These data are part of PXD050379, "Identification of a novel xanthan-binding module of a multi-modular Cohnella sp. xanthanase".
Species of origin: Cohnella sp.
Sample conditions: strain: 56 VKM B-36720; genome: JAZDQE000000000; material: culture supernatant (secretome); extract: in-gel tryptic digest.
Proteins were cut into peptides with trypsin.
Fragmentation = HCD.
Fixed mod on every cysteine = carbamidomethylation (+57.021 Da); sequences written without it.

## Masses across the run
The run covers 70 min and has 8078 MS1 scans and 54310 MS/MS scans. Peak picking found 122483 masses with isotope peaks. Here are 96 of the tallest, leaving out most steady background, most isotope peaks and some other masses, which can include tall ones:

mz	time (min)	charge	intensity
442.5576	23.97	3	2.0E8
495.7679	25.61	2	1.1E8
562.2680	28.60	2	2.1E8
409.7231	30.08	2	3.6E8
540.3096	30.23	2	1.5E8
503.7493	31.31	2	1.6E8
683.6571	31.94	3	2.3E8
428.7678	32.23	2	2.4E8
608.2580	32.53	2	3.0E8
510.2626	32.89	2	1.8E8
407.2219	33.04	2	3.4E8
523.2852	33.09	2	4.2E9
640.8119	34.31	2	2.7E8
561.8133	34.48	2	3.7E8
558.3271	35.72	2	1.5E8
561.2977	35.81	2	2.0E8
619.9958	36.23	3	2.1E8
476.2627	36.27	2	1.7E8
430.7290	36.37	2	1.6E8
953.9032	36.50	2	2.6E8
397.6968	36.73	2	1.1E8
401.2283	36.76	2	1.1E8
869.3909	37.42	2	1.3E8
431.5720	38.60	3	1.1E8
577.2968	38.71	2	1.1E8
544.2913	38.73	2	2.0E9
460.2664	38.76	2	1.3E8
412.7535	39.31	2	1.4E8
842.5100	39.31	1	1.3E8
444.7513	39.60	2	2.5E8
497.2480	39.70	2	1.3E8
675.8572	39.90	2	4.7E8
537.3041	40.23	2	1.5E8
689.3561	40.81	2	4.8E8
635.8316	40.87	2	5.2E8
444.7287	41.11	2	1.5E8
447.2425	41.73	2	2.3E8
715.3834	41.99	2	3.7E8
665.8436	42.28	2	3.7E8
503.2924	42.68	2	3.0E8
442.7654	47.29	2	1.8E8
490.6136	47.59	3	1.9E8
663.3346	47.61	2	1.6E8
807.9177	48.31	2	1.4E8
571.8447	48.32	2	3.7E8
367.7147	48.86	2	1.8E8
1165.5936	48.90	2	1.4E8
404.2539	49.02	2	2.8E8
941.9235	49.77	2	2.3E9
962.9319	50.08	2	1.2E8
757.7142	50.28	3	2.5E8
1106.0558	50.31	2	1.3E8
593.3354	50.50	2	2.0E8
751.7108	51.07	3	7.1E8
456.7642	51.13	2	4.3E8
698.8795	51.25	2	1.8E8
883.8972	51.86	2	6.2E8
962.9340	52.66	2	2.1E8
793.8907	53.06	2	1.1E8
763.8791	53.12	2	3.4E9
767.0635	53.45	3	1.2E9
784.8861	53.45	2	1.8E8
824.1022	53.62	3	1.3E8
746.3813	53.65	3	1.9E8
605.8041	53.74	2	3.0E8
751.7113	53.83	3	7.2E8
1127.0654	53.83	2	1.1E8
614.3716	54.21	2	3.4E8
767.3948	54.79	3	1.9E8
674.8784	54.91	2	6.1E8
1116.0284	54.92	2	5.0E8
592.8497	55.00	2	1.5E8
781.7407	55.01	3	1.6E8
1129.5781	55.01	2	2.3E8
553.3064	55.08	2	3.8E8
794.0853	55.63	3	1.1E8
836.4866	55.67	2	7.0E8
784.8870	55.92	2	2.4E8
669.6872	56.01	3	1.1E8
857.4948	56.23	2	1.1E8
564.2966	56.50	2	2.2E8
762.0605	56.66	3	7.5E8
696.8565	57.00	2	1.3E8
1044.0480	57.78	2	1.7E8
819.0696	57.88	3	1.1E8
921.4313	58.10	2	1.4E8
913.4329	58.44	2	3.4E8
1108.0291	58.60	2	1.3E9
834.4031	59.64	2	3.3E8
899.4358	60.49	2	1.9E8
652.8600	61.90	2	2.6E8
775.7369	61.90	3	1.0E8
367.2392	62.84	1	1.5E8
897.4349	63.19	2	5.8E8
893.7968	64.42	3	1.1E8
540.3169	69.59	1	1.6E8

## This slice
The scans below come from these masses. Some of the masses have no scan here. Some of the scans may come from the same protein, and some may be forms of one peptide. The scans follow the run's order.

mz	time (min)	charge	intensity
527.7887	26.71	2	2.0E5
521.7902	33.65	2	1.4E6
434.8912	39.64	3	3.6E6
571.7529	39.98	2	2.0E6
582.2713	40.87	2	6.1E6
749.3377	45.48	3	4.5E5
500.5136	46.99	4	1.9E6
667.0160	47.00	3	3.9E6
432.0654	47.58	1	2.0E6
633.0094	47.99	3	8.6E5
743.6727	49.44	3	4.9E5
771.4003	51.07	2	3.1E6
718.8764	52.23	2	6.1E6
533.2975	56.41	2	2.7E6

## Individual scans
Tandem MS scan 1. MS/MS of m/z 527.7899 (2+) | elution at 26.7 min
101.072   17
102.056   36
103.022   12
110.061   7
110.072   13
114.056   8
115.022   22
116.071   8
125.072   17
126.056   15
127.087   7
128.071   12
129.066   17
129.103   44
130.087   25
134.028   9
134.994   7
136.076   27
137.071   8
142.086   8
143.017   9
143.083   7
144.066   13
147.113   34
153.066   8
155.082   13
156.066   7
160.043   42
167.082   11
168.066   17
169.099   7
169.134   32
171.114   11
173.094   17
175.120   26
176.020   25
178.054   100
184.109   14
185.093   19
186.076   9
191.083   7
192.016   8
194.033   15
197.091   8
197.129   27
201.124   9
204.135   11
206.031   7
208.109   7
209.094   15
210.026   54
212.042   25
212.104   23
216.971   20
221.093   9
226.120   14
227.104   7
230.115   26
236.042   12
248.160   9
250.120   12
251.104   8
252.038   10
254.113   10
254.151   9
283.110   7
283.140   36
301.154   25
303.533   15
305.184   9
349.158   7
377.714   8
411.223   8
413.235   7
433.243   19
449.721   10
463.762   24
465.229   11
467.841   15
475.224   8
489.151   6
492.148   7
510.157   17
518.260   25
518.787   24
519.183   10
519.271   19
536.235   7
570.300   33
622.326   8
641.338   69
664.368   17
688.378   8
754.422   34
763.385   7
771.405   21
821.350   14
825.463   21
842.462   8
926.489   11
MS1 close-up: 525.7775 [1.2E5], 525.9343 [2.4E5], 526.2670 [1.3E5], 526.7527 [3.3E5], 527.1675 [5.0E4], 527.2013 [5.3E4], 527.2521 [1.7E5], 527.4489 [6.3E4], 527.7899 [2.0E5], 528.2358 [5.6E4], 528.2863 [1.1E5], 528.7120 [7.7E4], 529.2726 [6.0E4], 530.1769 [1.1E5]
Peptide call: QTAAQSIAHK
Certainty: very likely, 95%
From: Pyruvate dehydrogenase E1 component subunit alpha (pdhA, A0ABT6TG12, Cohnella hashimotonis)
Labelled peaks:
147.113 y1
754.422 y7
377.714 y7^2
825.463 y8
413.235 y8^2
463.762 y9^2
230.115 b2
301.154 b3
771.405 b8
129.103 y1-18
130.087 y1-17
212.104 b2-18
283.140 b3-18
101.072 a1
518.787 p-18^2
519.271 p-17^2
110.072 H immonium

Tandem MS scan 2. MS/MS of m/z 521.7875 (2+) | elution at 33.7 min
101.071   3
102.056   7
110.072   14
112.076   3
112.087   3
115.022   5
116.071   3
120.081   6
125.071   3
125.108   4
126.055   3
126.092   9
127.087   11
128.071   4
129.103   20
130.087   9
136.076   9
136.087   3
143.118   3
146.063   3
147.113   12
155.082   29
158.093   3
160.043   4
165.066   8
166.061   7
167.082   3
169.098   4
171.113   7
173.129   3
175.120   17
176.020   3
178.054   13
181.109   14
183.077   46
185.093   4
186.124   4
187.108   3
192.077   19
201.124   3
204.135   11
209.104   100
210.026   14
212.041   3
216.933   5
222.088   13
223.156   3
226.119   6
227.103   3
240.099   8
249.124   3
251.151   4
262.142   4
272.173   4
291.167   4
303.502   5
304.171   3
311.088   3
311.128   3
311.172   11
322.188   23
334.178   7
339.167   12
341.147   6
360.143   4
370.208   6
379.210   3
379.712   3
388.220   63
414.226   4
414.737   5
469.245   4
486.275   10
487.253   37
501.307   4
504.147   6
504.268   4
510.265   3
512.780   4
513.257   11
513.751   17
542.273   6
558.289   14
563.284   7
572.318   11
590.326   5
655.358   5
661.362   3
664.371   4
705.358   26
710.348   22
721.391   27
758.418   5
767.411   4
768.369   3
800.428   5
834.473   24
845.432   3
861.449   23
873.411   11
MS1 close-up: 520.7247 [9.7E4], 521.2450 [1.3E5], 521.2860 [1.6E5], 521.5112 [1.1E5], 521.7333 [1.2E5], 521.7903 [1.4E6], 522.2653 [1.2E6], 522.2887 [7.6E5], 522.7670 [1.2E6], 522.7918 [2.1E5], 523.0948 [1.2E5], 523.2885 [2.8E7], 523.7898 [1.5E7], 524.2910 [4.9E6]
Peptide call: AHIGYIPSGK
Certainty: near certain, 99%
From: GTP cyclohydrolase 1 (folE, A0ABT6TN67, Cohnella hashimotonis)
Labelled peaks:
147.113 y1
204.135 y2
291.167 y3
388.220 y4
501.307 y5
664.371 y6
721.391 y7
834.473 y8
486.275 y9^2
209.104 b2
322.188 b3
379.210 b4
542.273 b5
655.358 b6
129.103 y1-18
130.087 y1-17
186.124 y2-18
187.108 y2-17
370.208 y4-18
181.109 a2
512.780 p-18^2
334.178 IGY internal
110.072 H immonium
136.076 Y immonium

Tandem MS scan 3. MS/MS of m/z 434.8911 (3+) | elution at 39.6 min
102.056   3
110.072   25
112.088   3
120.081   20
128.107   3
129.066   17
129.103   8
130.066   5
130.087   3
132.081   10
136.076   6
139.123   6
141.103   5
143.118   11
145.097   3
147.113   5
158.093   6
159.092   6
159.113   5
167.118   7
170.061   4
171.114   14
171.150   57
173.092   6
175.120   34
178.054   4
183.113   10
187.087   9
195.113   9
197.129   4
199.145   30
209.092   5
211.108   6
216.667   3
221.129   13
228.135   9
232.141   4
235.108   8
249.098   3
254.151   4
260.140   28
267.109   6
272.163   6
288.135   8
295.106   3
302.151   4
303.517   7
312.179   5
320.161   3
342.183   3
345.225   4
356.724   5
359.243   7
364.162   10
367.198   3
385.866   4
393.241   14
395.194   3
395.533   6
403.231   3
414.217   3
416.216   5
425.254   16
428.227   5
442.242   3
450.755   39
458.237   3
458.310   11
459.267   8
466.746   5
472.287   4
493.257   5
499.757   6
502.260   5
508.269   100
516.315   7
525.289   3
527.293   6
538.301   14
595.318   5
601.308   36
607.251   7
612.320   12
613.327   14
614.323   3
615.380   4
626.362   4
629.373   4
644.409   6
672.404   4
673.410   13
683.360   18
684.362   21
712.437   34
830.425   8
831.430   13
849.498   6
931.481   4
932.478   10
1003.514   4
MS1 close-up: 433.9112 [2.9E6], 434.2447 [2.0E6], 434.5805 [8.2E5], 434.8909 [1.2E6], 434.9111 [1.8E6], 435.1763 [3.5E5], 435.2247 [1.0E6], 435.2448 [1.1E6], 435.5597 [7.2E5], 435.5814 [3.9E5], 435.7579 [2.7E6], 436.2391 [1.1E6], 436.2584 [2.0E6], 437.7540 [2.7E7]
Peptide call: TWDDRAVNLGR
Certainty: near certain, 99%
From: Pyruvate dehydrogenase E1 component subunit alpha (pdhA, A0ABT6TG12, Cohnella hashimotonis)
Labelled peaks:
175.120 y1
232.141 y2
345.225 y3
459.267 y4
629.373 y6
393.241 y7^2
450.755 y8^2
508.269 y9^2
601.308 y10^2
288.135 b2
158.093 y1-17
442.242 y4-17
499.757 y9-17^2
364.162 b6-18^2
260.140 a2
112.088 R-17 immonium
159.092 W immonium
Apparently also in the isolation window: VVVATFASNVHR (3+, m/z 433.91): b2 199.145, y2 312.179, y4 525.289, y5 612.320, y6 683.360, y7 830.425, y8 931.481

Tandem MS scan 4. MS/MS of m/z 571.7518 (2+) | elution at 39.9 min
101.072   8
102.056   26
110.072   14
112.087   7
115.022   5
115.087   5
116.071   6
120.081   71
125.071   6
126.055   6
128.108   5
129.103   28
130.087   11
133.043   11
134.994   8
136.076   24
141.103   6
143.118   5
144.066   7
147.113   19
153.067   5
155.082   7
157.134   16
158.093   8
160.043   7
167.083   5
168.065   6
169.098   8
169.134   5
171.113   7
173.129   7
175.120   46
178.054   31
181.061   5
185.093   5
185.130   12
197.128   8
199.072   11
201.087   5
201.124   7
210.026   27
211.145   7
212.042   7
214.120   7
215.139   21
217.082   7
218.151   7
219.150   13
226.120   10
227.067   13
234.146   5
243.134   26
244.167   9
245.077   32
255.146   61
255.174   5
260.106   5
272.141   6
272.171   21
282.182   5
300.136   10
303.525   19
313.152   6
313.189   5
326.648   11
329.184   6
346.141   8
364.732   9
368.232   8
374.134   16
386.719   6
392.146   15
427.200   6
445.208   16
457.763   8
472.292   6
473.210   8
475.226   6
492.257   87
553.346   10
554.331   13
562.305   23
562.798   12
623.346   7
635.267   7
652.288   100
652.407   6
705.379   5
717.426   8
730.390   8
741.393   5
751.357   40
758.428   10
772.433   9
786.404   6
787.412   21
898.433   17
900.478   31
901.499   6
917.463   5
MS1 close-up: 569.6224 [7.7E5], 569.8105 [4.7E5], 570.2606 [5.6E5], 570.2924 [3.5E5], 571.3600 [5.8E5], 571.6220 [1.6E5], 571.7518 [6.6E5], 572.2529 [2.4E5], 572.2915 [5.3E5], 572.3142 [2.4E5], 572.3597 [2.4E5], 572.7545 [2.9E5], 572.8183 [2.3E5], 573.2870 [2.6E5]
Peptide call: EDFVCPGYR
Certainty: near certain, 98%
From: a variant or close relative of Pyruvate dehydrogenase E1 component subunit alpha (pdhA, A0ABT6TG12, Cohnella hashimotonis)
Labelled peaks:
175.120 y1
492.257 y4
652.288 y5
326.648 y5^2
751.357 y6
898.433 y7
245.077 b2
392.146 b3
158.093 y1-17
475.226 y4-17
635.267 y5-17
227.067 b2-18
374.134 b3-18
102.056 a1
217.082 a2
112.087 R-17 immonium
120.081 F immonium
133.043 C(cam) immonium
136.076 Y immonium

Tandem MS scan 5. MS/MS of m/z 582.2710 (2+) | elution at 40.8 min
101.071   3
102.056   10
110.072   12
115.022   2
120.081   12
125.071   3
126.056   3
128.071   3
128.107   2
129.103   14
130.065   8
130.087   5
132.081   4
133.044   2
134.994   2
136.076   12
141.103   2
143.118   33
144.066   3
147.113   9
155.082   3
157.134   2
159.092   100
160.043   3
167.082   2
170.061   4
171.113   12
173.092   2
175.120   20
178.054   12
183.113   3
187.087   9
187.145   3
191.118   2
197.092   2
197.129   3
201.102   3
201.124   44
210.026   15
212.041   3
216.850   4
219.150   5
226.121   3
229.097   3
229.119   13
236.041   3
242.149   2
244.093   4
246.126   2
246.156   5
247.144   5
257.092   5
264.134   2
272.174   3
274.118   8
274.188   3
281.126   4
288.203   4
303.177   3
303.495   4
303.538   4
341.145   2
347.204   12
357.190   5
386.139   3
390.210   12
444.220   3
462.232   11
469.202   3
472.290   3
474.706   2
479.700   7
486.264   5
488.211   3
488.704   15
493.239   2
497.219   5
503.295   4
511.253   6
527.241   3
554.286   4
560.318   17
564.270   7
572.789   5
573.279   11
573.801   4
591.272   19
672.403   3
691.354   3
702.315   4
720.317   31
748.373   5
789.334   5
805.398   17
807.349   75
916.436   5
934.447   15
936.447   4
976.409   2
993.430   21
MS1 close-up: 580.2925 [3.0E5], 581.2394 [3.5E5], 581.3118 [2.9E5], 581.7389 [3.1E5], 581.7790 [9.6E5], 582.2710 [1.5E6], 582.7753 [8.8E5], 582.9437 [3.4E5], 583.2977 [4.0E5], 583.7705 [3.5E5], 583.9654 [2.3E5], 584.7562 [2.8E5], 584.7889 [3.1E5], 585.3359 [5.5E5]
Peptide call: GLWSEEDTAR
Certainty: near certain, 99%
From: Pyruvate dehydrogenase E1 component subunit alpha (pdhA, A0ABT6TG12, Cohnella hashimotonis)
Labelled peaks:
175.120 y1
246.156 y2
347.204 y3
462.232 y4
591.272 y5
720.317 y6
807.349 y7
993.430 y8
497.219 y8^2
171.113 b2
357.190 b3
444.220 b4
702.315 b6
789.334 y7-18
976.409 y8-17
488.211 y8-18^2
488.704 y8-17^2
143.118 a2
155.082 TA-18 internal
173.092 TA internal
246.126 WS-28 internal
274.118 WS internal
102.056 E immonium
159.092 W immonium

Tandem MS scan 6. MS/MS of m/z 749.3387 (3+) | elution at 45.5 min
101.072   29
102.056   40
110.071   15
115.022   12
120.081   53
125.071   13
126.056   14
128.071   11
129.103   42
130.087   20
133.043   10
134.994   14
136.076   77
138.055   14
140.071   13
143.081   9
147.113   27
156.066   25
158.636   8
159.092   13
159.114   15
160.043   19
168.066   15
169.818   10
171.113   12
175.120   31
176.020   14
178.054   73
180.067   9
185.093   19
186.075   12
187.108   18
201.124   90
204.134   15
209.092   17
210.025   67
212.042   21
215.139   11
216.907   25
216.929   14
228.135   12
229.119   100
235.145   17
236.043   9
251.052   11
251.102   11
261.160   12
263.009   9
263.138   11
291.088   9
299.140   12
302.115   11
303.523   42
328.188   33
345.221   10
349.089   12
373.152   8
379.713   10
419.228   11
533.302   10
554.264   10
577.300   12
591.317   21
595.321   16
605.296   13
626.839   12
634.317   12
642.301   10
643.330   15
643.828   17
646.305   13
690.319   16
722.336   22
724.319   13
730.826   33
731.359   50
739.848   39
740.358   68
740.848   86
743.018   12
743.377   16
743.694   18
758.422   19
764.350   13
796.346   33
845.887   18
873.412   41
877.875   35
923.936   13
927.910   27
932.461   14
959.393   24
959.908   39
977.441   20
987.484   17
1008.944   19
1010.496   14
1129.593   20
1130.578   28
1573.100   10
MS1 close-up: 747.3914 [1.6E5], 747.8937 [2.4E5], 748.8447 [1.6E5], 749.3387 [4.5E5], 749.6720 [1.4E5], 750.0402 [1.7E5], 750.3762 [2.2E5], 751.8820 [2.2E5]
Peptide call: DIVYYSQCEHHM(ox)APFFGK as its M+1 isotope
Certainty: very likely, 85%
From: GTP cyclohydrolase 1 (folE, A0ABT6TN67, Cohnella hashimotonis)
Labelled peaks:
147.113 y1
204.134 y2
595.321 y5
796.346 y13^2
877.875 y14^2
1008.944 y16^2
229.119 b2
328.188 b3
129.103 y1-18
130.087 y1-17
187.108 y2-17
764.350 y13-64^2
201.124 a2
101.072 Q immonium
102.056 E immonium
110.071 H immonium
120.081 F immonium
133.043 C(cam) immonium
136.076 Y immonium

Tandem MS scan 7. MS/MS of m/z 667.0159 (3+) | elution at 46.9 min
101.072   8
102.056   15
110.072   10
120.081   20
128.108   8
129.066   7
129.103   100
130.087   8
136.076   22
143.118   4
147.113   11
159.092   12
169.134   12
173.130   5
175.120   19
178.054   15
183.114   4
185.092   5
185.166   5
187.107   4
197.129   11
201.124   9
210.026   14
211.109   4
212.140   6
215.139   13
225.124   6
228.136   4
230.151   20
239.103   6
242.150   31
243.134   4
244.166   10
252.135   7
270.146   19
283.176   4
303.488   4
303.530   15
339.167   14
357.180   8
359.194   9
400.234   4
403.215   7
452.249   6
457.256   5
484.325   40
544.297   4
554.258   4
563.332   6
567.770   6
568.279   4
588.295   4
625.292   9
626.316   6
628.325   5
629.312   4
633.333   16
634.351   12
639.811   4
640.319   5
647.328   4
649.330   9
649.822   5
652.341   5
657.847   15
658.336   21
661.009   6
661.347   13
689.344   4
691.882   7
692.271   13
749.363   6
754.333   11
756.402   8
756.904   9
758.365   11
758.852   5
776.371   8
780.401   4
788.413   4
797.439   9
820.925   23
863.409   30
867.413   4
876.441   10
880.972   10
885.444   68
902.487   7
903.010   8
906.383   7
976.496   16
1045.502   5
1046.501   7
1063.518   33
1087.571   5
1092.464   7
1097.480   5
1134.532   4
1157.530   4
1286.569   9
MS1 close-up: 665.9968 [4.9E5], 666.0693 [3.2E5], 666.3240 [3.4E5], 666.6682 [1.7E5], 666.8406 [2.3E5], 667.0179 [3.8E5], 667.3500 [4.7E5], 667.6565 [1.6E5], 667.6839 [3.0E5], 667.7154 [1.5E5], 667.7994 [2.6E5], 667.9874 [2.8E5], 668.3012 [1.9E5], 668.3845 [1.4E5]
Peptide call: TKEEEQEWALRDPLVR
Certainty: near certain, 99%
From: Pyruvate dehydrogenase E1 component subunit alpha (pdhA, A0ABT6TG12, Cohnella hashimotonis)
Labelled peaks:
175.120 y1
484.325 y4
563.332 y9^2
691.882 y11^2
756.402 y12^2
820.925 y13^2
885.444 y14^2
633.333 y15^3
230.151 b2
359.194 b3
758.365 b12^2
876.441 y14-18^2
212.140 b2-18
661.009 p-18^3
101.072 Q immonium
102.056 E immonium
159.092 W immonium
661.347 p-18^3 iso1
756.904 y12^2 iso1

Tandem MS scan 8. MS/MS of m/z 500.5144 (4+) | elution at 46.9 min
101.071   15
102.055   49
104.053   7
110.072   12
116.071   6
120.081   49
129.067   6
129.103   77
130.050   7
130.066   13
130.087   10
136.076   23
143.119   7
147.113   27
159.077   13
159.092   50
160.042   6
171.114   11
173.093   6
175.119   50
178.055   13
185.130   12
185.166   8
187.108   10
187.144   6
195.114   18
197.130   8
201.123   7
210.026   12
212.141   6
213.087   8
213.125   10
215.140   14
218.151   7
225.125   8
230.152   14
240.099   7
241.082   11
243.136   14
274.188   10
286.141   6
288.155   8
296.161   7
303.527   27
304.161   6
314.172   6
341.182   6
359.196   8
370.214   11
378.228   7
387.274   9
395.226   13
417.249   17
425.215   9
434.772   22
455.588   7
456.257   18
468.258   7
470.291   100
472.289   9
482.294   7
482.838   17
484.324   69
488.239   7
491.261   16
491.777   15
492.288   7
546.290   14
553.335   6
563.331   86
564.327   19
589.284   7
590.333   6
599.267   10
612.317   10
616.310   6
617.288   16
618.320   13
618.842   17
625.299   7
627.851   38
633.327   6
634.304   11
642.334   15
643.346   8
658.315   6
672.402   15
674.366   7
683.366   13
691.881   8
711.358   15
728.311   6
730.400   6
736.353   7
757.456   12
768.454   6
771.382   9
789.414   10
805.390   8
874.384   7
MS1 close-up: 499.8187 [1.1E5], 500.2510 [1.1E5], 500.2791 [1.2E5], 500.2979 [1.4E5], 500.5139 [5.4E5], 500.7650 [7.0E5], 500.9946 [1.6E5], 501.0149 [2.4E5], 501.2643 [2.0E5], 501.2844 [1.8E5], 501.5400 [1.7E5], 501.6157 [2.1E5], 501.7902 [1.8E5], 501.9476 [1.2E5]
Same neutral mass as scan 7, in a different charge state and at about the same time. The peaks in common include that scan's b2, b3, y1, y4, y9^2, y11^2 and y15^3.
Peptide call: TKEEEQEWALRDPLVR
Certainty: near certain, 99%
From: Pyruvate dehydrogenase E1 component subunit alpha (pdhA, A0ABT6TG12, Cohnella hashimotonis)
Labelled peaks:
175.119 y1
274.188 y2
387.274 y3
484.324 y4
378.228 y6^2
434.772 y7^2
470.291 y8^2
563.331 y9^2
627.851 y10^2
691.881 y11^2
633.327 y15^3
230.152 b2
359.196 b3
488.239 b4
617.288 b5
874.384 b7
618.842 y10-18^2
683.366 y11-17^2
212.141 b2-18
213.125 b2-17
341.182 b3-18
599.267 b5-18
728.311 b6-17
589.284 a5
456.257 ALRD internal
101.071 Q immonium
102.055 E immonium
159.092 W immonium

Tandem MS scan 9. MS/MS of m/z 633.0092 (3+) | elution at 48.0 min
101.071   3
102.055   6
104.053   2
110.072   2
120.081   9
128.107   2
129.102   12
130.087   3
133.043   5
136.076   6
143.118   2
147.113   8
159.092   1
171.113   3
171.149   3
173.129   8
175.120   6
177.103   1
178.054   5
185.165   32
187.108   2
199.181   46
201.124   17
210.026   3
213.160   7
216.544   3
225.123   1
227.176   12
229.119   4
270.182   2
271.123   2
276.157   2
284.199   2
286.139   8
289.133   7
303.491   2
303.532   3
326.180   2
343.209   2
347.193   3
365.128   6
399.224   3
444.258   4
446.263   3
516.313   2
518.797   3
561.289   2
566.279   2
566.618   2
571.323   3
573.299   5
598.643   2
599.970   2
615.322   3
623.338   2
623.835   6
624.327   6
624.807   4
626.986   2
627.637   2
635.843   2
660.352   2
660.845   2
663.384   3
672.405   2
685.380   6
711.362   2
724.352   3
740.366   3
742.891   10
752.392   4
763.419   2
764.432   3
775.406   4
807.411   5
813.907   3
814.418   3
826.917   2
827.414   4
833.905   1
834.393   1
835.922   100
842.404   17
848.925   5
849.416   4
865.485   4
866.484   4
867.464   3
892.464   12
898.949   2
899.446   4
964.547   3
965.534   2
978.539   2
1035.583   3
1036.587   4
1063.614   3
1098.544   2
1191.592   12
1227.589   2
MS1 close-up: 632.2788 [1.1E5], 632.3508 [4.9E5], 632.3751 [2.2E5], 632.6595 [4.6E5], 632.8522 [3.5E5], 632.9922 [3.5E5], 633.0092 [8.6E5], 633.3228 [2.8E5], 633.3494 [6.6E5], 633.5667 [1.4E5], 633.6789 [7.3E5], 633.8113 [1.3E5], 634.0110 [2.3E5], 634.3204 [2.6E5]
Peptide call: unknown

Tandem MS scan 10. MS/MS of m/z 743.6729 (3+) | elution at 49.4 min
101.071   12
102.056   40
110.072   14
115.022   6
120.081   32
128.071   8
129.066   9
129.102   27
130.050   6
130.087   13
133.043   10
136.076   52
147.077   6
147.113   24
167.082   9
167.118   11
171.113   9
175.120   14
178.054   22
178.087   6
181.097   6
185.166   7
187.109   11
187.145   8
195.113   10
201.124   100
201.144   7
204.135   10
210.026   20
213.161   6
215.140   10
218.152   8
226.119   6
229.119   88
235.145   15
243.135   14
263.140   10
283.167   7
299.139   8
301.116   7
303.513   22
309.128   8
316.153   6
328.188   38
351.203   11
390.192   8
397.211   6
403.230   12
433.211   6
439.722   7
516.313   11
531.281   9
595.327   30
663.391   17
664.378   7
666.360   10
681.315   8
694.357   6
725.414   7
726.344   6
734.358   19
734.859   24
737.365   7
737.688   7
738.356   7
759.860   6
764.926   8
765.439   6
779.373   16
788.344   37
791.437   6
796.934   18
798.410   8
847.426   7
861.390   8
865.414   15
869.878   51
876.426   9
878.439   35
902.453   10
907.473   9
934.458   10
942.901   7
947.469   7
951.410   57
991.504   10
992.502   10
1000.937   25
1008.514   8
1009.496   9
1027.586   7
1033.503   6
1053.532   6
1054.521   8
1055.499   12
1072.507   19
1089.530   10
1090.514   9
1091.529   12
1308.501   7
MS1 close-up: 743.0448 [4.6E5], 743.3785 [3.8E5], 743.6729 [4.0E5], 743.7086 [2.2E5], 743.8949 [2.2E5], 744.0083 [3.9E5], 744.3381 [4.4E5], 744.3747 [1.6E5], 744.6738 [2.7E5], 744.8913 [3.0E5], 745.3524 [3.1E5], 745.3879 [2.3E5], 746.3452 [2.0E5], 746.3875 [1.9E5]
Peptide call: DIVYYSQCEHHMAPFFGK
Certainty: near certain, 99%
From: GTP cyclohydrolase 1 (folE, A0ABT6TN67, Cohnella hashimotonis)
Labelled peaks:
147.113 y1
204.135 y2
351.203 y3
595.327 y5
666.360 y6
934.458 y8
788.344 y13^2
869.878 y14^2
951.410 y15^2
1000.937 y16^2
229.119 b2
328.188 b3
129.102 y1-18
130.087 y1-17
187.109 y2-17
942.901 y15-17^2
201.124 a2
185.166 IV-28 internal
213.161 IV internal
235.145 VY-28 internal
263.140 VY internal
101.071 Q immonium
102.056 E immonium
110.072 H immonium
120.081 F immonium
133.043 C(cam) immonium
136.076 Y immonium

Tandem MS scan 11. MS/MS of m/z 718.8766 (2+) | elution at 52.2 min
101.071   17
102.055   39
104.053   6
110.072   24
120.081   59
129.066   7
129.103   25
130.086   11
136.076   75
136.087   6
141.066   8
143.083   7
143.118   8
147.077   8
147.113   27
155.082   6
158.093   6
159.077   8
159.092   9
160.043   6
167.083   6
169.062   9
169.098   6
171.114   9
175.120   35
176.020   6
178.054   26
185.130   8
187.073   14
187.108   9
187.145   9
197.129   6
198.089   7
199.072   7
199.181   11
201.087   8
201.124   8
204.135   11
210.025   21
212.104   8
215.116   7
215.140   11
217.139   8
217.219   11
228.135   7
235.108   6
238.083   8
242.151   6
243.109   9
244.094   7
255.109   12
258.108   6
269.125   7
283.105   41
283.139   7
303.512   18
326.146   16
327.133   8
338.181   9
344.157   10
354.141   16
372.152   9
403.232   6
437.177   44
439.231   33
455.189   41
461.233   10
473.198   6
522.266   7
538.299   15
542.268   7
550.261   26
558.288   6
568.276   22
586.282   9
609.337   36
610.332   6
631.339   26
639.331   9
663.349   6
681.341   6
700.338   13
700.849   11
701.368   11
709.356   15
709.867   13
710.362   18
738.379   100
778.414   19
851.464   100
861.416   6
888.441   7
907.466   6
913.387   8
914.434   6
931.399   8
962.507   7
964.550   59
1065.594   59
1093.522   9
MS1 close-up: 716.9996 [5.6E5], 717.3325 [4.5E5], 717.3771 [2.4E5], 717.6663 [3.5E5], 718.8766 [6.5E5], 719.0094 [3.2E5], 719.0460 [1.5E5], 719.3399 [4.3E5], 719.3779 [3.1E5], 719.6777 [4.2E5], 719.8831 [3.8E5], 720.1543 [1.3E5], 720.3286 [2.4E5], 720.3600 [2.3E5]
Peptide call: EGGGATLIEAVTYR
Certainty: near certain, 99%
From: Pyruvate dehydrogenase E1 component subunit alpha (pdhA, A0ABT6TG12, Cohnella hashimotonis)
Labelled peaks:
175.120 y1
338.181 y2
439.231 y3
538.299 y4
609.337 y5
738.379 y6
851.464 y7
964.550 y8
1065.594 y9
187.073 b2
244.094 b3
372.152 b5
473.198 b6
586.282 b7
158.093 y1-17
169.062 b2-18
283.105 b4-18
354.141 b5-18
455.189 b6-18
568.276 b7-18
102.055 a1
159.077 a2
344.157 a5
558.288 a7
709.867 p-18^2
710.362 p-17^2
101.071 GA-28 internal
129.066 GA internal
143.118 AV-28 internal
171.114 AV internal
187.145 TL-28 internal
197.129 TL-18 internal
201.087 EA internal
201.124 VT internal
215.140 TL internal
243.109 GGGA internal
136.076 Y immonium

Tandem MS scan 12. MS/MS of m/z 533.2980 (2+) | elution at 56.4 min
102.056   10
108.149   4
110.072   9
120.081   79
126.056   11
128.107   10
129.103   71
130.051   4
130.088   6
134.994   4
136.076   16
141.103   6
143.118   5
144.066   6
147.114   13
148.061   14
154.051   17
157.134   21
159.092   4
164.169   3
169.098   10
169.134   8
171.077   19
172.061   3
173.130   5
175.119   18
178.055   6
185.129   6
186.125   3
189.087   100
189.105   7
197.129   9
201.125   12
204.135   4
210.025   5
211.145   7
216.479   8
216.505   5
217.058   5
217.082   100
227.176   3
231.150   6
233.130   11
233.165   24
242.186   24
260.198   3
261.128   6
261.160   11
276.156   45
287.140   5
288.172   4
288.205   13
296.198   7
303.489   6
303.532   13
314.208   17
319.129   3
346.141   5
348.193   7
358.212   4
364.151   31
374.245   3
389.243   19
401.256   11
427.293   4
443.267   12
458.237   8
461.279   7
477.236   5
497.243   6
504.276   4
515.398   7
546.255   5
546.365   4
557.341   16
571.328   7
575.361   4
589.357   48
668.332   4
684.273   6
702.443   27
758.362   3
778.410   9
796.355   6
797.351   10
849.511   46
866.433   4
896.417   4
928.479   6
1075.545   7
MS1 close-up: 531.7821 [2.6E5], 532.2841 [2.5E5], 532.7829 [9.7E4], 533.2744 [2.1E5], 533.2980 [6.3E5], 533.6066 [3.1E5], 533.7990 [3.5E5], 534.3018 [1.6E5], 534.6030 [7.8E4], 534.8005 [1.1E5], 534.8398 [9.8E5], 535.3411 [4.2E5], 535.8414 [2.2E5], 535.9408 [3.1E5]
Peptide call: SEFLSLLKE
Certainty: near certain, 99%
From: GTP cyclohydrolase 1 (folE, A0ABT6TN67, Cohnella hashimotonis)
Labelled peaks:
148.061 y1
276.156 y2
389.243 y3
589.357 y5
702.443 y6
849.511 y7
217.082 b2
364.151 b3
477.236 b4
130.051 y1-18
346.141 b3-18
546.255 b5-18
189.087 a2
173.130 LS-28 internal
201.125 LS internal
227.176 LL internal
233.165 FL-28 internal
242.186 LK internal
261.160 FL internal
296.198 LSL-18 internal
314.208 LSL internal
348.193 FLS internal
427.293 LSLL internal
461.279 FLSL internal
102.056 E immonium
120.081 F immonium

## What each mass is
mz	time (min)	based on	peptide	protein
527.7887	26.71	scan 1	QTAAQSIAHK	pdhA
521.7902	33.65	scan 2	AHIGYIPSGK	folE
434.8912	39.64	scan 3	TWDDRAVNLGR	pdhA
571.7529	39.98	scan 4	EDFVCPGYR	a variant or close relative of pdhA
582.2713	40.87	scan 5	GLWSEEDTAR	pdhA
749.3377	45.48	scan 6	DIVYYSQCEHHM(ox)APFFGK as its M+1 isotope	folE
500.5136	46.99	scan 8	TKEEEQEWALRDPLVR	pdhA
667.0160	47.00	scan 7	TKEEEQEWALRDPLVR	pdhA
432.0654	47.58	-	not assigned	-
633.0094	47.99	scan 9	not assigned	-
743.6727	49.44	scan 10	DIVYYSQCEHHMAPFFGK	folE
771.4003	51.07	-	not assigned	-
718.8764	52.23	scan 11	EGGGATLIEAVTYR	pdhA
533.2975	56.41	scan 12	SEFLSLLKE	folE

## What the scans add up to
- Scans 1, 3, 4, 5, 7, 8 and 11: 6 peptides of Pyruvate dehydrogenase E1 component subunit alpha (pdhA, A0ABT6TG12, Cohnella hashimotonis) or of its close relatives.
- Scans 2, 6, 10 and 12: 3 peptides of GTP cyclohydrolase 1 (folE, A0ABT6TN67, Cohnella hashimotonis). These scans cover residues 81-108 and 189-197 of its 197 residues.